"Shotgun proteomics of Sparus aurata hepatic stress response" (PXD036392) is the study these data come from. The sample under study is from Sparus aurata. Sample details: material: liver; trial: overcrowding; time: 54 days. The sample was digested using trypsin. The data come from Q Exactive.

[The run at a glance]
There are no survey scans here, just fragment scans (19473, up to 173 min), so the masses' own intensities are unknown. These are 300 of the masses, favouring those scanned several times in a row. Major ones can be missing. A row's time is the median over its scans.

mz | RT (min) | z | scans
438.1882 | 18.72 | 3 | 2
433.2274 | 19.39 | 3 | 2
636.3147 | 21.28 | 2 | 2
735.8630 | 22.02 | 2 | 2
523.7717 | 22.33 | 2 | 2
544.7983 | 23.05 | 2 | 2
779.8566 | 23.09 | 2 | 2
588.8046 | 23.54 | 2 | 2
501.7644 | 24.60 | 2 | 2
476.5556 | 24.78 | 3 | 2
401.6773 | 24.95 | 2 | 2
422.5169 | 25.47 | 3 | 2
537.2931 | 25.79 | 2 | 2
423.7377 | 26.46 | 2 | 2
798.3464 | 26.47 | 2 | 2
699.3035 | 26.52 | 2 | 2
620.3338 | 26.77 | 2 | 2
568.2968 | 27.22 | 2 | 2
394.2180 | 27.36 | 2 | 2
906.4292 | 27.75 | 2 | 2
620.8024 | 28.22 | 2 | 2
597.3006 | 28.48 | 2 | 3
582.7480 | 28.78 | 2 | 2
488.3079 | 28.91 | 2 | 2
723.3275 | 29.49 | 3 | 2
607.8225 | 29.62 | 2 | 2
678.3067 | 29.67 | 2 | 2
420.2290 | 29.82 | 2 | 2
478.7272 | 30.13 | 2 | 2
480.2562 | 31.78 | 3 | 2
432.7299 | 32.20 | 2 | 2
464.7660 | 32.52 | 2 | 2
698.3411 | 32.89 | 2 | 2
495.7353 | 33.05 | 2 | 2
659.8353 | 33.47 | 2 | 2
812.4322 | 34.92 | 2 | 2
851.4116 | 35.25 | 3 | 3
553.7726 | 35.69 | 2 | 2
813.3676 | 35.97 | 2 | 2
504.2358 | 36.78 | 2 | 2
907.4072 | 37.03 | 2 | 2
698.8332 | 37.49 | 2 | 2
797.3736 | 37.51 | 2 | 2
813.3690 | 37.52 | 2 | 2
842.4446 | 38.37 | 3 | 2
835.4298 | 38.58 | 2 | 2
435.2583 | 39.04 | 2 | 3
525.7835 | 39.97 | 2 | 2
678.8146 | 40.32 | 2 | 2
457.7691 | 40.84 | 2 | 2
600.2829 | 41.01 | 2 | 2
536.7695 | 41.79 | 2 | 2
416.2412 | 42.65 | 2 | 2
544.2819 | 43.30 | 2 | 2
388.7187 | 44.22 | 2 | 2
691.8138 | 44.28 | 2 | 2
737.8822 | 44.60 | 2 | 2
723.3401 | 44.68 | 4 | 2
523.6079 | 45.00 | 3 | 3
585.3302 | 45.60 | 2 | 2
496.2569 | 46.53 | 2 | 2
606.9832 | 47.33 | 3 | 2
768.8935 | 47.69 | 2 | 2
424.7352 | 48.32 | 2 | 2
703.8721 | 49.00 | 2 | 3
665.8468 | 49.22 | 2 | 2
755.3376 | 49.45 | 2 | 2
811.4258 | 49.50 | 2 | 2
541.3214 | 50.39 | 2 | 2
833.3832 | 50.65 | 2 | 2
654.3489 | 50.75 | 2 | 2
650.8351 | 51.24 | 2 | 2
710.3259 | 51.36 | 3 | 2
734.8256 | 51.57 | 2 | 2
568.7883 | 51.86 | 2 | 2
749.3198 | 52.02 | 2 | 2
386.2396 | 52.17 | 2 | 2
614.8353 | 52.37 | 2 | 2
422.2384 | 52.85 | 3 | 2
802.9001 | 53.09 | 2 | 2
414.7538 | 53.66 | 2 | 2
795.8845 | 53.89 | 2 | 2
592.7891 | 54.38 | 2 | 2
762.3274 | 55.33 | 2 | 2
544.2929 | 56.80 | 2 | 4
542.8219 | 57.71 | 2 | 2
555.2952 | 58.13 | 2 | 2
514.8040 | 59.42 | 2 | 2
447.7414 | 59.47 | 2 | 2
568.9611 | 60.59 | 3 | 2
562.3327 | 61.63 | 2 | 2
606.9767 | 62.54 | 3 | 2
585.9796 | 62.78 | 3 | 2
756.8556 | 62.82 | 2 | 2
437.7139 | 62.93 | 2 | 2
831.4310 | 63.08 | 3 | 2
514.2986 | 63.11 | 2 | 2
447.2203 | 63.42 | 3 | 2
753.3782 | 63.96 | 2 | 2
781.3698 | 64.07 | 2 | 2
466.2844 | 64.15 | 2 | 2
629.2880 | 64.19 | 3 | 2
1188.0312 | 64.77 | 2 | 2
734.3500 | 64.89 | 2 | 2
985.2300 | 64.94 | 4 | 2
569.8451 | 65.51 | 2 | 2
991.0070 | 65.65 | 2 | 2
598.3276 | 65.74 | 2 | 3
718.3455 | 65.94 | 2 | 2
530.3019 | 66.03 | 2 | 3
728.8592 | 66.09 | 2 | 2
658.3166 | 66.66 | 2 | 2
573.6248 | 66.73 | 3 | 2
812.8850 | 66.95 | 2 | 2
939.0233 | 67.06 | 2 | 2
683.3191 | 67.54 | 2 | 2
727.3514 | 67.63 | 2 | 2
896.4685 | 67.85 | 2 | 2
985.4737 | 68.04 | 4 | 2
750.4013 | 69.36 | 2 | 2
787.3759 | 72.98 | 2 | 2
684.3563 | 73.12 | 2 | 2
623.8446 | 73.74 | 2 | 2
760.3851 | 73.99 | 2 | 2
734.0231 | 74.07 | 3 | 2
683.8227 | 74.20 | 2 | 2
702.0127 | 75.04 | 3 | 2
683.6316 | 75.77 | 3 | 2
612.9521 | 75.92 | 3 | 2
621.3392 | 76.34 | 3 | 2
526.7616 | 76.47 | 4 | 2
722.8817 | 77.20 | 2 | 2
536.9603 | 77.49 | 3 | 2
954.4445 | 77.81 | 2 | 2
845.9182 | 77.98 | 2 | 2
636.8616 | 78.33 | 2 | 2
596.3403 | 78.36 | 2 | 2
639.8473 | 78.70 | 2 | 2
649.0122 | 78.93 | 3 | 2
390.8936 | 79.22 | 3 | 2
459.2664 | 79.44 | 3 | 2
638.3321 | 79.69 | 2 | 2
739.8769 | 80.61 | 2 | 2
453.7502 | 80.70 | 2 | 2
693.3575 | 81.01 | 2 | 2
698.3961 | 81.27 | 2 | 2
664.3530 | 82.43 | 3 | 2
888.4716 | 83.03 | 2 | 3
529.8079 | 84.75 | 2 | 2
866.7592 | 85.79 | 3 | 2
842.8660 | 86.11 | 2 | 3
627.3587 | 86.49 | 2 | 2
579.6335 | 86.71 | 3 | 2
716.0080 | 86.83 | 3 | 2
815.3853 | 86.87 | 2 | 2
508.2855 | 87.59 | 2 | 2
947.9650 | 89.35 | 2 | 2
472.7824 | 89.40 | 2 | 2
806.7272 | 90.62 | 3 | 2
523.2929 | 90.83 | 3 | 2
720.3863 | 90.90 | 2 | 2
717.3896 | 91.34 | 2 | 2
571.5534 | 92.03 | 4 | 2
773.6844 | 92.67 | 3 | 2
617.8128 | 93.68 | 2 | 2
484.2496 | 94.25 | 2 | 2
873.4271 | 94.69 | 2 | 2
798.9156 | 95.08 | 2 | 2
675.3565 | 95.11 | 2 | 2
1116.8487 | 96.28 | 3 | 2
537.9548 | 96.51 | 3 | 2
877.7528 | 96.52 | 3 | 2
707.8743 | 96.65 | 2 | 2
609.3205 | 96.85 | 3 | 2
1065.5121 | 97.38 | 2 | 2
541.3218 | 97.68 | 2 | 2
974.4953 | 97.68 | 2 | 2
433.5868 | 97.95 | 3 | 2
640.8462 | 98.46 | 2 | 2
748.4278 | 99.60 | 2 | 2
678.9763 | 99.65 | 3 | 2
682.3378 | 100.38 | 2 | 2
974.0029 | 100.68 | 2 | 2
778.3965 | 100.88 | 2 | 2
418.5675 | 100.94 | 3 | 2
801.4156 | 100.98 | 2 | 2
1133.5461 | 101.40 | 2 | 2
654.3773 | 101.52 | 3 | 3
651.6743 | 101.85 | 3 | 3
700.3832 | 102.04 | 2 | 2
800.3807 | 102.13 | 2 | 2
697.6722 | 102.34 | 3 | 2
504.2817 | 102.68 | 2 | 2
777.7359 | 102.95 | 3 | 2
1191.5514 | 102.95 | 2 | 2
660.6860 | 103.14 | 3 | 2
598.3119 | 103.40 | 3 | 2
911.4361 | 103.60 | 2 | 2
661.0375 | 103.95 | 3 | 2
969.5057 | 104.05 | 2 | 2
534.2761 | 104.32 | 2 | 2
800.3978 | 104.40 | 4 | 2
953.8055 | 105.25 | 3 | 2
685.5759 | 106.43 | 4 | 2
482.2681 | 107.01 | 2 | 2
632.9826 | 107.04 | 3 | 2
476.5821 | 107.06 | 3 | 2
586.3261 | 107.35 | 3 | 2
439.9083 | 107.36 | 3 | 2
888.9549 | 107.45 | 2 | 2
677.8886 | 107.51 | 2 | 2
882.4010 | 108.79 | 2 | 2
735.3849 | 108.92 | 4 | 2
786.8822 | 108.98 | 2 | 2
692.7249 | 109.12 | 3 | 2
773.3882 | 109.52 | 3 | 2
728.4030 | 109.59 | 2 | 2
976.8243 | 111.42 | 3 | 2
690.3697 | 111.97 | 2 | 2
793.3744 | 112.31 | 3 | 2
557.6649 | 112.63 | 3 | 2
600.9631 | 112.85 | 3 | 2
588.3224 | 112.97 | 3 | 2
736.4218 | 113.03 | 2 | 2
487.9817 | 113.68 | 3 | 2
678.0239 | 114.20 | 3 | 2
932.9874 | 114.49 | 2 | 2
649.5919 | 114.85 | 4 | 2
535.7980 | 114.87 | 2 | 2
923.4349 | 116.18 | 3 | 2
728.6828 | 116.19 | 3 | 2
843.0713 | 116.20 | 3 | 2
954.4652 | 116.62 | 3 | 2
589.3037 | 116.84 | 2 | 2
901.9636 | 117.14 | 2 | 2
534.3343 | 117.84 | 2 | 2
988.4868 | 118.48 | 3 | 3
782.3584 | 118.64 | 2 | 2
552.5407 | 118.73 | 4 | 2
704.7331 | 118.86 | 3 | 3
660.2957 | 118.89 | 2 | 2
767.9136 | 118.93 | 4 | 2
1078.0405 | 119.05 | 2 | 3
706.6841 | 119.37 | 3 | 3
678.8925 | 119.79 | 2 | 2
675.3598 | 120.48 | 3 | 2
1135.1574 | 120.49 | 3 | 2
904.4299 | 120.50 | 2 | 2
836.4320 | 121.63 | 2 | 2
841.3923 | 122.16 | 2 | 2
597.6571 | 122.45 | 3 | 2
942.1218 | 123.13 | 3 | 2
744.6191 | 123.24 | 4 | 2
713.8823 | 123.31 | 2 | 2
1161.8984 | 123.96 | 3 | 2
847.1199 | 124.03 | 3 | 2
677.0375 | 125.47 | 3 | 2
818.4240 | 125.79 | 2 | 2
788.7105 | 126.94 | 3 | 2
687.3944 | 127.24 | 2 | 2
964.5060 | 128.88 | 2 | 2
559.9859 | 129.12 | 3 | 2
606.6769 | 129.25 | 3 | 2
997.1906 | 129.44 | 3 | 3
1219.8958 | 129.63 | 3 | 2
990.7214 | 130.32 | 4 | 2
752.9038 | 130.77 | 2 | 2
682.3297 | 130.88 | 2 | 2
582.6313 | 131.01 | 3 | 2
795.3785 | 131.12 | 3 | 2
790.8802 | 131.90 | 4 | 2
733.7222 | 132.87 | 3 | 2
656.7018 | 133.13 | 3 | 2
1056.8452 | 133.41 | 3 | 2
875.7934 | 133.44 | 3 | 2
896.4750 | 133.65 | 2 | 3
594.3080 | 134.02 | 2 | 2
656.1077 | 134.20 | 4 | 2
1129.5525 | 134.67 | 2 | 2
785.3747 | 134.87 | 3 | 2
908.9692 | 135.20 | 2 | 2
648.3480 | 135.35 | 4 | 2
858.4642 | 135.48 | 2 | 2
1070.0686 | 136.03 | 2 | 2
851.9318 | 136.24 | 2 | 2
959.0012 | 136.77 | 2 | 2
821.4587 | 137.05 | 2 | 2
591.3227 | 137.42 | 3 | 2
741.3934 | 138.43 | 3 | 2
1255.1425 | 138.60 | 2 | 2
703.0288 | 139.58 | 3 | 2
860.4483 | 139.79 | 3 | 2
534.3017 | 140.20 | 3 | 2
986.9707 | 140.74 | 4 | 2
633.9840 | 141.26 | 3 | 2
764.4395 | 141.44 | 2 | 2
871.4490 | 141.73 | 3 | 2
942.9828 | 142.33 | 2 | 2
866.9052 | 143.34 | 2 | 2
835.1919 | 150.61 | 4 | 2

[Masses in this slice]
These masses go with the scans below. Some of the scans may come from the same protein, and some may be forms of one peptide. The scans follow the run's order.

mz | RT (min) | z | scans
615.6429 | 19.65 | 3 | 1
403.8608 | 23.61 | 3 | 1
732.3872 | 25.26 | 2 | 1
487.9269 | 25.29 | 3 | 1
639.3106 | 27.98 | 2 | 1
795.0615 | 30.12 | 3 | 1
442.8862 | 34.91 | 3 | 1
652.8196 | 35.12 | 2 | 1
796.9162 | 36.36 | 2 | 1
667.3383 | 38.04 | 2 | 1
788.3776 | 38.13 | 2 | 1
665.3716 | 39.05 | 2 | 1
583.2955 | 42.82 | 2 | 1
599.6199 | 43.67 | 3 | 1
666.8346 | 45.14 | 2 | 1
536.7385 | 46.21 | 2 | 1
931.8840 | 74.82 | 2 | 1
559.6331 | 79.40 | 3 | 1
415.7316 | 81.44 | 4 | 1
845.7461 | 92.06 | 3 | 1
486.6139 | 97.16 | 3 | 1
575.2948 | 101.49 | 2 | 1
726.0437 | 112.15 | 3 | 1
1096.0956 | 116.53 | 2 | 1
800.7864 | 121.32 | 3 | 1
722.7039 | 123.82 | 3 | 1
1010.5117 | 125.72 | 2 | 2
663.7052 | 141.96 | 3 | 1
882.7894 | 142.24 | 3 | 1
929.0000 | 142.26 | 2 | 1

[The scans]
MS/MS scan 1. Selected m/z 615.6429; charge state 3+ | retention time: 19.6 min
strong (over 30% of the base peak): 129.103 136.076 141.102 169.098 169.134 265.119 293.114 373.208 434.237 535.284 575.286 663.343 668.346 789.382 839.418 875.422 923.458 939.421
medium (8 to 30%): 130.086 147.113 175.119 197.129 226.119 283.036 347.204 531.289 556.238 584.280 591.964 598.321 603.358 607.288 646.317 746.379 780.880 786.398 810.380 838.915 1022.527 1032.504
Likeliest peptide: APVSTTEHVHSTPQPEK (confidence 99%)
From: 5'-(N(7)-methylguanosine 5'-triphospho)-[mRNA] hydrolase (DCP1A, A0A671VZC5)
Matched peaks: 129.103: y1-H2O; 130.086: y1-NH3; 141.102: a2; 147.113: y1; 169.098: b2; 373.208: y3; 591.964: y16 3+; 598.321: y5; 786.398: y7; 789.382: y14 2+; 838.915: y15 2+; 839.418: y15 2+ 13C; 923.458: y8; 1022.527: y9
Looks chimeric with: YEEM[Oxidation]QTSATR (2+), giving 175.119: y1; 293.114: b2; 347.204: y3; 434.237: y4; 535.284: y5; 663.343: y6; 810.380: y7; 939.421: y8

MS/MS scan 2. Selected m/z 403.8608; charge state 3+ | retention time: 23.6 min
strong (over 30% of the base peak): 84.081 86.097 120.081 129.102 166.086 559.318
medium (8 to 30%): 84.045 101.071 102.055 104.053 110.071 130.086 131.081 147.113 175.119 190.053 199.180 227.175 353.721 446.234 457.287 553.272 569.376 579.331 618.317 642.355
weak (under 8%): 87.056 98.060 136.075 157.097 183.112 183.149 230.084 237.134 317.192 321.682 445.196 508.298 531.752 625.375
Likeliest peptide: FGVQNDRMDK (confidence 60%)
From: Cortactin (CTTN, A0A671XRS5), if the peptide is right
Matched peaks: 84.045: imm(Q-NH3); 84.081: imm(K-NH3); 87.056: imm(N); 101.071: imm(Q); 104.053: imm(M); 120.081: imm(F); 129.102: y1-H2O; 130.086: y1-NH3; 147.113: y1; 445.196: y7-NH3 2+; 531.752: y9 2+

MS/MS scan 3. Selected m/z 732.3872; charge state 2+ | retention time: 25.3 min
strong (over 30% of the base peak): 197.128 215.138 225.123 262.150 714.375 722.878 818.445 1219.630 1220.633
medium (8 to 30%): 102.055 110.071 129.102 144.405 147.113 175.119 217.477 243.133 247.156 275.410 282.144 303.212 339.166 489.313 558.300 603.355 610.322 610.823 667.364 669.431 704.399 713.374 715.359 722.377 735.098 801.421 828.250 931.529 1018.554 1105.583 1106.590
Likeliest peptide: ELGGSSLNTNSVRK isolated at M+2 (confidence 99%)
From: Thioredoxin reductase 1, cytoplasmic (TXNRD1, A0A671WLF3)
Matched peaks: 102.055: a1; 129.102: y1-H2O; 147.113: y1; 215.138: a2; 225.123: b2-H2O; 243.133: b2; 282.144: b3-H2O; 303.212: y2; 339.166: b4-H2O; 489.313: y4; 603.355: y5; 610.322: y12 2+; 610.823: y12 2+ 13C; 704.399: y6; 722.377: p-H2O 2+; 722.878: p-NH3 2+; 801.421: y7-NH3; 818.445: y7; 931.529: y8; 1018.554: y9; 1105.583: y10; 1106.590: y10 13C; 1219.630: y12; 1220.633: y12 13C

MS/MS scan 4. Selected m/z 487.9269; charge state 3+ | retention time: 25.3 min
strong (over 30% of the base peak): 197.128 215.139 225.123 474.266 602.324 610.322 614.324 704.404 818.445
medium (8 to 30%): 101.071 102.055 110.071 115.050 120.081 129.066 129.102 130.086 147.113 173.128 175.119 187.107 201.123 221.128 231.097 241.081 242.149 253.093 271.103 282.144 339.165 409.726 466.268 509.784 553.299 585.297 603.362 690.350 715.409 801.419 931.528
Likeliest peptide: ELGGSSLNTNSVRK (confidence 99%)
From: Thioredoxin reductase 1, cytoplasmic (TXNRD1, A0A671WLF3)
Matched peaks: 102.055: a1; 115.050: int GG; 129.102: y1-H2O; 130.086: y1-NH3; 147.113: y1; 173.128: int SL-CO; 187.107: int SV; 201.123: int SL; 215.139: a2; 225.123: b2-H2O; 282.144: b3-H2O; 339.165: b4-H2O; 409.726: y7 2+; 466.268: y8 2+; 509.784: y9 2+; 553.299: y10 2+; 603.362: y5; 610.322: y12 2+; 704.404: y6; 801.419: y7-NH3; 818.445: y7; 931.528: y8

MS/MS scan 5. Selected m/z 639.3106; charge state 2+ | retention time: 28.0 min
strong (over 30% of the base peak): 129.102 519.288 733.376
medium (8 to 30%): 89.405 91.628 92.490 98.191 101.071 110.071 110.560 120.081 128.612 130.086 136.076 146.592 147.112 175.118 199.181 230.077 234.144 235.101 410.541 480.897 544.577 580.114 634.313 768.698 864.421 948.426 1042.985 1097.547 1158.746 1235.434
Likeliest peptide: GGDLAMVDSREK (confidence 99%)
From: C-type lectin domain family 4 member M-like (LOC115566269, A0A671U7I0)
Matched peaks: 129.102: y1-H2O; 130.086: y1-NH3; 147.112: y1; 230.077: b3; 519.288: y4; 634.313: y5; 733.376: y6; 864.421: y7

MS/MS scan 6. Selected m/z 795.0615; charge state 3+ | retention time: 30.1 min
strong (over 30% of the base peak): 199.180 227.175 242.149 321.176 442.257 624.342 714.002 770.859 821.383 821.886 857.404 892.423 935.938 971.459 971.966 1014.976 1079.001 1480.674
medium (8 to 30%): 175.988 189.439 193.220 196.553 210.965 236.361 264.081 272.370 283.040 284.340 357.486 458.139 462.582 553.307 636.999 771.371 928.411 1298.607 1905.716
Likeliest peptide: LLQSASAATAATASSSRN[Deamidated]SSGAASSK (confidence 70%)
From: Lamin A (LMNA, A0A671W445), if the peptide is right
Matched peaks: 199.180: a2; 227.175: b2; 321.176: y3; 770.859: y17 2+; 821.383: y18 2+; 821.886: y18 2+ 13C; 892.423: y20 2+; 935.938: y21 2+; 971.459: y22 2+; 971.966: y22 2+ 13C; 1014.976: y23 2+; 1079.001: y24 2+

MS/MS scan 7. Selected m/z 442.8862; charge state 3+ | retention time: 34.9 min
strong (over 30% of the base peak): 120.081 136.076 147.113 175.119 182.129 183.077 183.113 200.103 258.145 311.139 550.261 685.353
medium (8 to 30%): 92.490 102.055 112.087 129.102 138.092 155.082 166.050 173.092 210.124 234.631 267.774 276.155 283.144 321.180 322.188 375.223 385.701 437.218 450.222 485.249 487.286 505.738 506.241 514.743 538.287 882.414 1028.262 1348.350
Likeliest peptide: QVAEEERYFR (confidence 99%)
From: ATPase inhibitor, mitochondrial (atp5if1, A0A671XCP0)
Matched peaks: 102.055: imm(E); 112.087: imm(R-NH3); 120.081: imm(F); 136.076: imm(Y); 175.119: y1; 210.124: b2-H2O; 321.180: y4 2+; 322.188: y2; 385.701: y5 2+; 450.222: y6 2+; 485.249: y3; 505.738: y7-H2O 2+; 514.743: y7 2+; 550.261: y8 2+; 882.414: y6-NH3

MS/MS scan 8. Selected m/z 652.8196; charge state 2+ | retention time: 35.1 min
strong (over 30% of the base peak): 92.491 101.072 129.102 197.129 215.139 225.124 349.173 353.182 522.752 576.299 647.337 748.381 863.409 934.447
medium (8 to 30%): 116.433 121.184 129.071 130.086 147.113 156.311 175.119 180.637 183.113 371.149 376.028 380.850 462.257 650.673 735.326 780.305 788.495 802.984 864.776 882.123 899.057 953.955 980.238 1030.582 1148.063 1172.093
Likeliest peptide: ELQADTANLSDK (confidence 99%)
From: N-alpha-acetyltransferase 15, NatA auxiliary subunit (NAA15, A0A671YSV6)
Matched peaks: 101.072: imm(Q); 129.102: y1-H2O; 130.086: y1-NH3; 147.113: y1; 215.139: a2; 225.124: b2-H2O; 349.173: y3; 353.182: b3-H2O; 462.257: y4; 522.752: y10-H2O 2+; 576.299: y5; 647.337: y6; 748.381: y7; 863.409: y8; 934.447: y9

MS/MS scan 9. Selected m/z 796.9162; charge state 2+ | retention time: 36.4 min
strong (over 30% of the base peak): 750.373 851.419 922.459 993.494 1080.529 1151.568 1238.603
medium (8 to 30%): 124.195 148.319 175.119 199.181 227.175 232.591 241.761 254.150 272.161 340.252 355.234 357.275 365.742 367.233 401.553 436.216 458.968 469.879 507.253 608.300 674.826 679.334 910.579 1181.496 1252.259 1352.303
Likeliest peptide: LLQSASAATAATASSSR (confidence 99%)
From: Lamin A (LMNA, A0A671W445)
Matched peaks: 175.119: y1; 199.181: a2; 227.175: b2; 355.234: b3; 436.216: y4; 507.253: y5; 608.300: y6; 674.826: y15-H2O 2+; 679.334: y7; 750.373: y8; 851.419: y9; 922.459: y10; 993.494: y11; 1080.529: y12; 1151.568: y13; 1238.603: y14

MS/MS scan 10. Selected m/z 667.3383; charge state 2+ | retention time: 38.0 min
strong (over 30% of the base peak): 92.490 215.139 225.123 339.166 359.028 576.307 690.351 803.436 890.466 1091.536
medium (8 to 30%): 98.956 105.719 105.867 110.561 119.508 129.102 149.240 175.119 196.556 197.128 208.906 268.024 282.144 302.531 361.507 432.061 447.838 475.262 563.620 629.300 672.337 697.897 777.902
Against scan 4, the neutral mass is about 128.10 Da lighter. Moved by the same mass: scan 4's y5 to 475.262 (y4 here), y6 to 576.307 (y5 here), y7 to 690.351 (y6 here), y8 to 803.436 (y7 here).
Likeliest peptide: ELGGSSLNTNSVR (confidence 99%)
From: Thioredoxin reductase 1, cytoplasmic (TXNRD1, A0A671WLF3)
Matched peaks: 175.119: y1; 215.139: a2; 225.123: b2-H2O; 282.144: b3-H2O; 339.166: b4-H2O; 475.262: y4; 576.307: y5; 672.337: y6-H2O; 690.351: y6; 803.436: y7; 890.466: y8; 1091.536: y11

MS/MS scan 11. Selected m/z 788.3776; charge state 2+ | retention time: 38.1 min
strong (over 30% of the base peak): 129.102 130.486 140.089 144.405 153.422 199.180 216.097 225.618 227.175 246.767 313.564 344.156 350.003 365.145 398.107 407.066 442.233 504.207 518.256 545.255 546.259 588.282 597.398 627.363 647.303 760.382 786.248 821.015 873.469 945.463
Likeliest peptide: SQQTEELIEENQK (confidence 99%)
From: Pinin (pnn, A0A671XCQ2)
Matched peaks: 129.102: y1-H2O; 216.097: b2; 344.156: b3; 518.256: y4; 647.303: y5; 760.382: y6; 873.469: y7

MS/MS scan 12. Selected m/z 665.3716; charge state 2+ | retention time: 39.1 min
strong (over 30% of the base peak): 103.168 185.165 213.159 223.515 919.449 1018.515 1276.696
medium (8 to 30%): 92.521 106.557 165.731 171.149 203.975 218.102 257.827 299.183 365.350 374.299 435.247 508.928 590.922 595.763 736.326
Likeliest peptide: IVVVNESSQNIK (confidence 90%)
From: Endoribonuclease LACTB2 (LACTB2, A0A671Z1S3)
Matched peaks: 185.165: a2; 213.159: b2; 919.449: y8; 1018.515: y9

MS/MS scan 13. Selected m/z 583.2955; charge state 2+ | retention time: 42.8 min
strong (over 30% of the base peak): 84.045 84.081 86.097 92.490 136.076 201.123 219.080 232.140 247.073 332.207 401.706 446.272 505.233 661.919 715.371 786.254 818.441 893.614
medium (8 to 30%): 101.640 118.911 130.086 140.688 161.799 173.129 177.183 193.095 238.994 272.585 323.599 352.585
Likeliest peptide: VTYSPIGTDGR (confidence 99%)
From: Fibronectin (FN1, A0A671XPU4)
Matched peaks: 86.097: imm(L/I); 136.076: imm(Y); 173.129: a2; 201.123: b2; 232.140: y2; 401.706: y8 2+; 505.233: y5; 715.371: y7

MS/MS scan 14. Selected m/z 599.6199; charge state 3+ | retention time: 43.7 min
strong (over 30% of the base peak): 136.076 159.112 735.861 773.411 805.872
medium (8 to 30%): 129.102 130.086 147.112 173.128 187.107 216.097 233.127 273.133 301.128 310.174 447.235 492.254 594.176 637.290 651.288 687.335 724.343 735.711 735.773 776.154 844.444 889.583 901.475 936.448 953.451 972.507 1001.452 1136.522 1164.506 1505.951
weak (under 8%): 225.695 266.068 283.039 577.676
Likeliest peptide: SVYGDDREDVTLHYK (confidence 90%)
From: protein-glutamine gamma-glutamyltransferase (tgm2l, A0A671VEC6)
Matched peaks: 129.102: y1-H2O; 130.086: y1-NH3; 136.076: imm(Y); 147.112: y1; 159.112: a2; 187.107: b2; 273.133: int HY-CO; 301.128: int HY; 310.174: y2; 447.235: y3; 724.343: y12 2+; 805.872: y13 2+

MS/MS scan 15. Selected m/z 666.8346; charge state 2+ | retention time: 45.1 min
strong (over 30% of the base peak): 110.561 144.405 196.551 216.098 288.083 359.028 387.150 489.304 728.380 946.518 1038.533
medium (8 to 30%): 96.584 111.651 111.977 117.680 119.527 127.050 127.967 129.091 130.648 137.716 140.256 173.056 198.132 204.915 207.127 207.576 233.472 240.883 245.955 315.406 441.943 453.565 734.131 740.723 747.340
Likeliest peptide: DGDVVQTEGATLK (confidence 90%)
From: Endoribonuclease LACTB2 (LACTB2, A0A671Z1S3)
Matched peaks: 173.056: b2; 288.083: b3; 387.150: b4; 489.304: y5; 946.518: y9

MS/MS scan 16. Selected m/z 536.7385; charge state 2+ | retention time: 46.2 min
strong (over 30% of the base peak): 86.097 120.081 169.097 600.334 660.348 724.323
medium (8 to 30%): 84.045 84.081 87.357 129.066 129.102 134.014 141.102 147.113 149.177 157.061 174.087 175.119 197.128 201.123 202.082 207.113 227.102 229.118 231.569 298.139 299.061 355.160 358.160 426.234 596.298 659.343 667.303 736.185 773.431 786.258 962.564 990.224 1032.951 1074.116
Likeliest peptide: NSFGESFER (confidence 75%)
From: Heterogeneous nuclear ribonucleoprotein M (HNRNPM, A0A671YYM3), if the peptide is right
Matched peaks: 84.045: imm(E-H2O); 120.081: imm(F); 174.087: a2; 175.119: y1; 202.082: b2; 667.303: y5; 724.323: y6

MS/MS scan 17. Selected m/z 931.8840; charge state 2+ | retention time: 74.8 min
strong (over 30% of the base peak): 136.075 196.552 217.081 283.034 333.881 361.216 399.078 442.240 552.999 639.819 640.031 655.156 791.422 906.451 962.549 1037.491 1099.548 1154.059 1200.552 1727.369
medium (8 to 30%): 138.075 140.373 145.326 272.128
Likeliest peptide: SEEDDSYMDTSEIVSR (confidence 90%)
From: Complement C3-like (LOC115582832, A0A671XQY0)
Matched peaks: 136.075: imm(Y); 217.081: b2; 361.216: y3; 791.422: y7; 906.451: y8; 1037.491: y9; 1200.552: y10

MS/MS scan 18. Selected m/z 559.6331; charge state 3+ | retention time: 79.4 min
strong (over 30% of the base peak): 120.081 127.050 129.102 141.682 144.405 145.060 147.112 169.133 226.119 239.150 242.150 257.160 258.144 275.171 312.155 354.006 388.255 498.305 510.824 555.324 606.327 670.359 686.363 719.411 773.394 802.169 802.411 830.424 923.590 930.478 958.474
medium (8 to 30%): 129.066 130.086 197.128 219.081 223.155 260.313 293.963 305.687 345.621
Likeliest peptide: VRLEGMSGQLSMLQK (confidence 99%)
From: Lamin A (LMNA, A0A671W445)
Matched peaks: 120.081: b2-NH3 2+; 127.050: int SG-H2O; 129.102: y1-H2O; 130.086: y1-NH3; 145.060: int SG; 147.112: y1; 219.081: int MS; 239.150: b2-NH3; 242.150: int QL; 257.160: y2-H2O; 258.144: y2-NH3; 275.171: y2; 388.255: y3; 498.305: b4; 555.324: b5; 606.327: y5; 686.363: b6; 719.411: y6; 773.394: b7; 830.424: b8; 930.478: a9; 958.474: b9

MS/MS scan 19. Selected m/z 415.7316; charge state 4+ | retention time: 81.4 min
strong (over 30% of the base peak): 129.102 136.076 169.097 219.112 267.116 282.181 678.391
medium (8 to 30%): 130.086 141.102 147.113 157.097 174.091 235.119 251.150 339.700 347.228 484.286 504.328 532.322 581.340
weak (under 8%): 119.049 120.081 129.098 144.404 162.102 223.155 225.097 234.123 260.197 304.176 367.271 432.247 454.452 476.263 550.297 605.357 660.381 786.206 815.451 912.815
Likeliest peptide: GVYMPALLHPPHSLK (confidence 99%)
From: Sulfotransferase (LOC115570925, A0A671VI54)
Matched peaks: 129.102: a2; 130.086: y1-NH3; 136.076: imm(Y); 141.102: int PA-CO; 147.113: y1; 157.097: b2; 162.102: y4 3+; 169.097: int PA; 223.155: int LH-CO; 225.097: int HS; 235.119: int HP; 251.150: int LH; 260.197: y2; 282.181: int PAL; 339.700: y6 2+; 347.228: y3; 484.286: y4; 532.322: int PALLH; 581.340: y5; 605.357: y11 2+; 660.381: y6-H2O; 678.391: y6; 815.451: y7

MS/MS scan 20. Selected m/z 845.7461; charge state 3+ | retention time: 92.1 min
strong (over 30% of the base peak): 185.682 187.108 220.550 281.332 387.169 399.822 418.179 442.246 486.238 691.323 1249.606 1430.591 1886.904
Likeliest peptide: SVMSVQSSLVMHPINAYGTEEQK (confidence 60%)
From: Glutaryl-CoA dehydrogenase, mitochondrial (GCDH, A0A671Y435), if the peptide is right
Matched peaks: 187.108: b2; 387.169: b4-H2O; 486.238: b5-H2O; 691.323: y6; 1249.606: y11; 1886.904: y17-NH3

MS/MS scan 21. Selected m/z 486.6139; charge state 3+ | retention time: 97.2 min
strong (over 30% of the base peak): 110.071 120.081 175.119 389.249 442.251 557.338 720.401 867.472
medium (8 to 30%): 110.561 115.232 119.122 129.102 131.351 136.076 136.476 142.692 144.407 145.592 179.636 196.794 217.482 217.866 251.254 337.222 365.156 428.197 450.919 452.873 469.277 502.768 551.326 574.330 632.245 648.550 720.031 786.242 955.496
Likeliest peptide: QLLVHFYAPLTR (confidence 99%)
From: Zgc:136472 (zgc:136472, A0A671XCP7)
Matched peaks: 110.071: imm(H); 120.081: imm(F); 136.076: imm(Y); 175.119: y1; 337.222: b3-H2O; 389.249: y3; 469.277: y4-NH3; 502.768: y8 2+; 557.338: y5; 574.330: b5-NH3; 720.401: y6; 867.472: y7; 955.496: b8-NH3

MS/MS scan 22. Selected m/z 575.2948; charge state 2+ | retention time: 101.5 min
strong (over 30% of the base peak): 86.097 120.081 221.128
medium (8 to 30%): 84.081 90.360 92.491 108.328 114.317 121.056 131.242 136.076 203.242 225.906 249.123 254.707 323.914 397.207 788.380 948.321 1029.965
Likeliest peptide: TFLLDYYSK (confidence 90%)
From: Sorting nexin (SNX5, A0A671YVH5)
Matched peaks: 84.081: imm(K-NH3); 86.097: imm(L/I); 120.081: imm(F); 136.076: imm(Y); 221.128: a2; 249.123: b2; 397.207: y3; 788.380: y6

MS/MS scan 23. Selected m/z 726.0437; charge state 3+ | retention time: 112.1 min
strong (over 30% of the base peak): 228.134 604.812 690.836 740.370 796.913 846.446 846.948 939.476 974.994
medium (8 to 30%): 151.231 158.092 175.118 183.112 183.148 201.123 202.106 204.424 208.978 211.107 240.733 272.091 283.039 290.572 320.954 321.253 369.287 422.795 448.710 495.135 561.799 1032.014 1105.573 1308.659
Likeliest peptide: LNAGEVIVGDGGYVMQLERR (confidence 45%) / LNAGEVLVGDGGYVMQLERR (confidence 45%)
From: Betaine--homocysteine S-methyltransferase 1-like (LOC115582329, A0A671UZA2)
Matched peaks for the first candidate: 158.092: y1-NH3; 175.118: y1; 211.107: b2-NH3; 228.134: b2; 604.812: y10 2+; 690.836: y12 2+; 740.370: y13 2+; 796.913: y14 2+; 846.446: y15 2+; 939.476: y17 2+; 974.994: y18 2+; 1032.014: y19 2+

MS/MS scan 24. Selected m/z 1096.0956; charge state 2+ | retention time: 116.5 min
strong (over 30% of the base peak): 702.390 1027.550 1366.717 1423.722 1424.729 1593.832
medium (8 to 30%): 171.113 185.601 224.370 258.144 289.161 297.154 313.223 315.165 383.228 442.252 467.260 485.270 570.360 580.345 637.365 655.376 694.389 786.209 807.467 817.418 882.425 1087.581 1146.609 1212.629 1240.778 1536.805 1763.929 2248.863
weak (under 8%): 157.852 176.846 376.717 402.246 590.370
Likeliest peptide: GLSGIGLGLGPGGQPIDATQLNR (confidence 99%)
From: Heterogeneous nuclear ribonucleoprotein M (HNRNPM, A0A671YYM3)
Matched peaks: 171.113: b2; 258.144: b3; 289.161: y2; 297.154: b4-H2O; 315.165: b4; 402.246: y3; 467.260: b6-H2O; 485.270: b6; 580.345: b7-H2O; 637.365: b8-H2O; 655.376: b8; 702.390: y6; 807.467: b10-H2O; 817.418: y7; 1027.550: y9; 1087.581: p-NH3 2+; 1212.629: y11; 1366.717: y13; 1423.722: y14; 1424.729: y14 13C; 1536.805: y15; 1593.832: y16; 1763.929: y18

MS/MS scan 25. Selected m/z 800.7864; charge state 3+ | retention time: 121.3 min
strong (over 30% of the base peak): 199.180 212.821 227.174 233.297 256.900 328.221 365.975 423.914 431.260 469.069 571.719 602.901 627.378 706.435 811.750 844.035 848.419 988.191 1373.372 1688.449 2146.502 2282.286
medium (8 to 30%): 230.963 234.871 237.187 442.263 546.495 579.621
Likeliest peptide: LITLSLVANPSHLEAVDPVVQGK (confidence 60%)
From: 2-oxoglutarate dehydrogenase complex component E1 (ogdh, A0A671YPJ8), if the peptide is right
Matched peaks: 199.180: a2; 227.174: b2; 328.221: b3; 431.260: y4; 627.378: y6

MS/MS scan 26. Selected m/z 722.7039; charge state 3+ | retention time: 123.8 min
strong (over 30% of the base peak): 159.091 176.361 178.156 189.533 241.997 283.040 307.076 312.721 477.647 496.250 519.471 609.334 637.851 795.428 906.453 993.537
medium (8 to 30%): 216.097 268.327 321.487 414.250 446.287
Likeliest peptide: TNSFTVHWLSPTSVITGYR (confidence 90%)
From: Fibronectin (FN1, A0A671XPU4)
Matched peaks: 159.091: imm(W); 216.097: b2; 496.250: y4; 609.334: y5; 795.428: y7; 906.453: b17-NH3 2+; 993.537: y9

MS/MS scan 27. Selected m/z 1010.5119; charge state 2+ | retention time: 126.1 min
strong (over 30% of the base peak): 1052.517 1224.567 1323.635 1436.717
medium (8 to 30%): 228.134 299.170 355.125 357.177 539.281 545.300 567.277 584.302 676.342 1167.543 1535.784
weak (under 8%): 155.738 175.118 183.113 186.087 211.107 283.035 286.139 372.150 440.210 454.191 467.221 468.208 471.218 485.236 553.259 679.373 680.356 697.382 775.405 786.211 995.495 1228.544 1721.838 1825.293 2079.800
Likeliest peptide: LNAGEVIVGDGGYVMQLER (confidence 50%) / LNAGEVLVGDGGYVMQLER (confidence 50%)
From: Betaine--homocysteine S-methyltransferase 1-like (LOC115582329, A0A671UZA2)
Matched peaks for the first candidate: 175.118: y1; 186.087: int NA; 211.107: b2-NH3; 228.134: b2; 286.139: int GEV; 299.170: b3; 357.177: int AGEV; 372.150: int NAGE; 467.221: b5-H2O; 468.208: b5-NH3; 485.236: b5; 545.300: y4; 567.277: b6-NH3; 584.302: b6; 676.342: y5; 679.373: b7-H2O; 680.356: b7-NH3; 697.382: b7; 775.405: y6; 995.495: y8; 1052.517: y9; 1167.543: y10; 1224.567: y11; 1323.635: y12; 1436.717: y13; 1535.784: y14; 1721.838: y16

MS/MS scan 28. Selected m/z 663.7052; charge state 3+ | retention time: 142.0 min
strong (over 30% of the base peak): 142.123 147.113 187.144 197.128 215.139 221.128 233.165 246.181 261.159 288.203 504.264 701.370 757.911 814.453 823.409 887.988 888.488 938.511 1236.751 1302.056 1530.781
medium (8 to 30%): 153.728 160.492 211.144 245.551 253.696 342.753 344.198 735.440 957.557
Likeliest peptide: ITFLLQAIRDATAAEEVK (confidence 90%)
From: Karyopherin (importin) beta 3 (IPO5, A0A671UIE3)
Matched peaks: 147.113: y1; 187.144: a2; 197.128: b2-H2O; 215.139: b2; 233.165: int FL-CO; 246.181: y2; 261.159: int FL; 344.198: b3-H2O; 504.264: y4; 701.370: y13 2+; 757.911: y14 2+; 814.453: y15 2+; 887.988: y16 2+; 938.511: y17 2+

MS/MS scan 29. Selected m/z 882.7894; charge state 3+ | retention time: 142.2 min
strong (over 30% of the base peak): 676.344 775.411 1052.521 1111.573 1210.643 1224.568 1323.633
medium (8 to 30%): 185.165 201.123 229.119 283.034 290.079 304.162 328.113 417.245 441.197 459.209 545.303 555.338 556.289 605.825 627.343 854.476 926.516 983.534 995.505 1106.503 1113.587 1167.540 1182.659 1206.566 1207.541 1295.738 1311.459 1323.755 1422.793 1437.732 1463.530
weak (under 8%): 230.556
Likeliest peptide: DILERLNAGEVLVGDGGYVMQLER (confidence 99%)
From: Betaine--homocysteine S-methyltransferase 1-like (LOC115582329, A0A671UZA2)
Matched peaks: 201.123: a2; 229.119: b2; 304.162: y2; 417.245: y3; 545.303: y4; 556.289: b10 2+; 605.825: b11 2+; 627.343: b5; 676.344: y5; 775.411: y6; 854.476: b7; 995.505: y8; 1052.521: y9; 1111.573: b10; 1167.540: y10; 1206.566: y11-H2O; 1207.541: y11-NH3; 1210.643: b11; 1224.568: y11; 1323.633: y12; 1422.793: b13

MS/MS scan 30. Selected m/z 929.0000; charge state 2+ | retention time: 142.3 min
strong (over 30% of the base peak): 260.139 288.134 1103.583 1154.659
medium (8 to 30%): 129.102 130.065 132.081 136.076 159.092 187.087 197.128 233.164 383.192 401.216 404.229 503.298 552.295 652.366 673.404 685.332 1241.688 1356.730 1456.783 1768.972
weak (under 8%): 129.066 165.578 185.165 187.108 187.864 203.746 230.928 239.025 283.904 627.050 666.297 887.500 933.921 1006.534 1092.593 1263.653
Likeliest peptide: TWITNSPVADVAVVWAK (confidence 99%)
From: Glutaryl-CoA dehydrogenase, mitochondrial (GCDH, A0A671Y435)
Matched peaks: 129.102: y1-H2O; 159.092: imm(W); 197.128: int PV; 260.139: a2; 288.134: b2; 383.192: int PVAD; 401.216: b3; 404.229: y3; 503.298: y4; 673.404: y6; 685.332: b6-H2O; 887.500: y8; 1154.659: y11; 1241.688: y12; 1456.783: y14

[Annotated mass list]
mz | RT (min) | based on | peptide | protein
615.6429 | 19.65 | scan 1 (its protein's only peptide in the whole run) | APVSTTEHVHSTPQPEK | DCP1A (rests on one peptide)
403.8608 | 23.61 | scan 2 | FGVQNDRMDK (uncertain) | CTTN, if the peptide is right
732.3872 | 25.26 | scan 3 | ELGGSSLNTNSVRK isolated at M+2 | TXNRD1
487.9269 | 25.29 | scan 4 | ELGGSSLNTNSVRK | TXNRD1
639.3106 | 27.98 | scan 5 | GGDLAMVDSREK | C-type lectin domain family 4 member M-like (A0A671U7I0)
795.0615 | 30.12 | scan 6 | LLQSASAATAATASSSRN[Deamidated]SSGAASSK (uncertain) | LMNA, if the peptide is right
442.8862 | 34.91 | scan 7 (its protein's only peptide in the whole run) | QVAEEERYFR | atp5if1 (rests on one peptide)
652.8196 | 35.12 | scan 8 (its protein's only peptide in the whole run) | ELQADTANLSDK | NAA15 (rests on one peptide)
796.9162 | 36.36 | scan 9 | LLQSASAATAATASSSR | LMNA
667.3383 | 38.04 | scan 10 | ELGGSSLNTNSVR | TXNRD1
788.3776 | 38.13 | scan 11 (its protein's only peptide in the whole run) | SQQTEELIEENQK | pnn (rests on one peptide)
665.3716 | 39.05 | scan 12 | IVVVNESSQNIK | LACTB2
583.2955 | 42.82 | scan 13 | VTYSPIGTDGR | FN1
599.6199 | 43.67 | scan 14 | SVYGDDREDVTLHYK | tgm2l
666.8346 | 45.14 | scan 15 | DGDVVQTEGATLK | LACTB2
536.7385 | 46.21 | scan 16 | NSFGESFER (uncertain) | HNRNPM, if the peptide is right
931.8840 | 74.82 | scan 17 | SEEDDSYMDTSEIVSR | Complement C3-like (A0A671XQY0)
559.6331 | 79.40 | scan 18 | VRLEGMSGQLSMLQK | LMNA
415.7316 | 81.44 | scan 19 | GVYMPALLHPPHSLK | Sulfotransferase (A0A671VI54)
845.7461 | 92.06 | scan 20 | SVMSVQSSLVMHPINAYGTEEQK (uncertain) | GCDH, if the peptide is right
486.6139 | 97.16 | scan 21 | QLLVHFYAPLTR | Zgc:136472 (A0A671XCP7)
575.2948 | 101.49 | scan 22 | TFLLDYYSK | SNX5
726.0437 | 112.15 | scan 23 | LNAGEVIVGDGGYVMQLERR (I or L uncertain) | Betaine--homocysteine S-methyltransferase 1-like (A0A671UZA2)
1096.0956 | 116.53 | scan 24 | GLSGIGLGLGPGGQPIDATQLNR | HNRNPM
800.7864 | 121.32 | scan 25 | LITLSLVANPSHLEAVDPVVQGK (uncertain) | ogdh, if the peptide is right
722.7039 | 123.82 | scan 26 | TNSFTVHWLSPTSVITGYR | FN1
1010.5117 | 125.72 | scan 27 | LNAGEVIVGDGGYVMQLER (I or L uncertain) | Betaine--homocysteine S-methyltransferase 1-like (A0A671UZA2)
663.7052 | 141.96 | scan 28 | ITFLLQAIRDATAAEEVK | IPO5
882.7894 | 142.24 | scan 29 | DILERLNAGEVLVGDGGYVMQLER | Betaine--homocysteine S-methyltransferase 1-like (A0A671UZA2)
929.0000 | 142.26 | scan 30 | TWITNSPVADVAVVWAK | GCDH

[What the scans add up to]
- Scans 3, 4 and 10: 2 peptides of Thioredoxin reductase 1, cytoplasmic (TXNRD1, A0A671WLF3). These scans cover residues 55-68 of its 513 residues.
- Scans 9 and 18: 2 peptides of Lamin A (LMNA, A0A671W445). These scans cover residues 290-304 and 407-423 of its 651 residues. Scan 6 may belong here too.
- Scans 12 and 15: 2 peptides of Endoribonuclease LACTB2 (LACTB2, A0A671Z1S3). These scans cover residues 123-135 and 271-282 of its 287 residues.
- Scans 13 and 26: 2 peptides of Fibronectin (FN1, A0A671XPU4). These scans cover residues 916-926 and 1435-1453 of its 2413 residues.
- Scans 23, 27 and 29: 3 peptides of Betaine--homocysteine S-methyltransferase 1-like (LOC115582329, A0A671UZA2). These scans cover residues 10-34 of its 368 residues.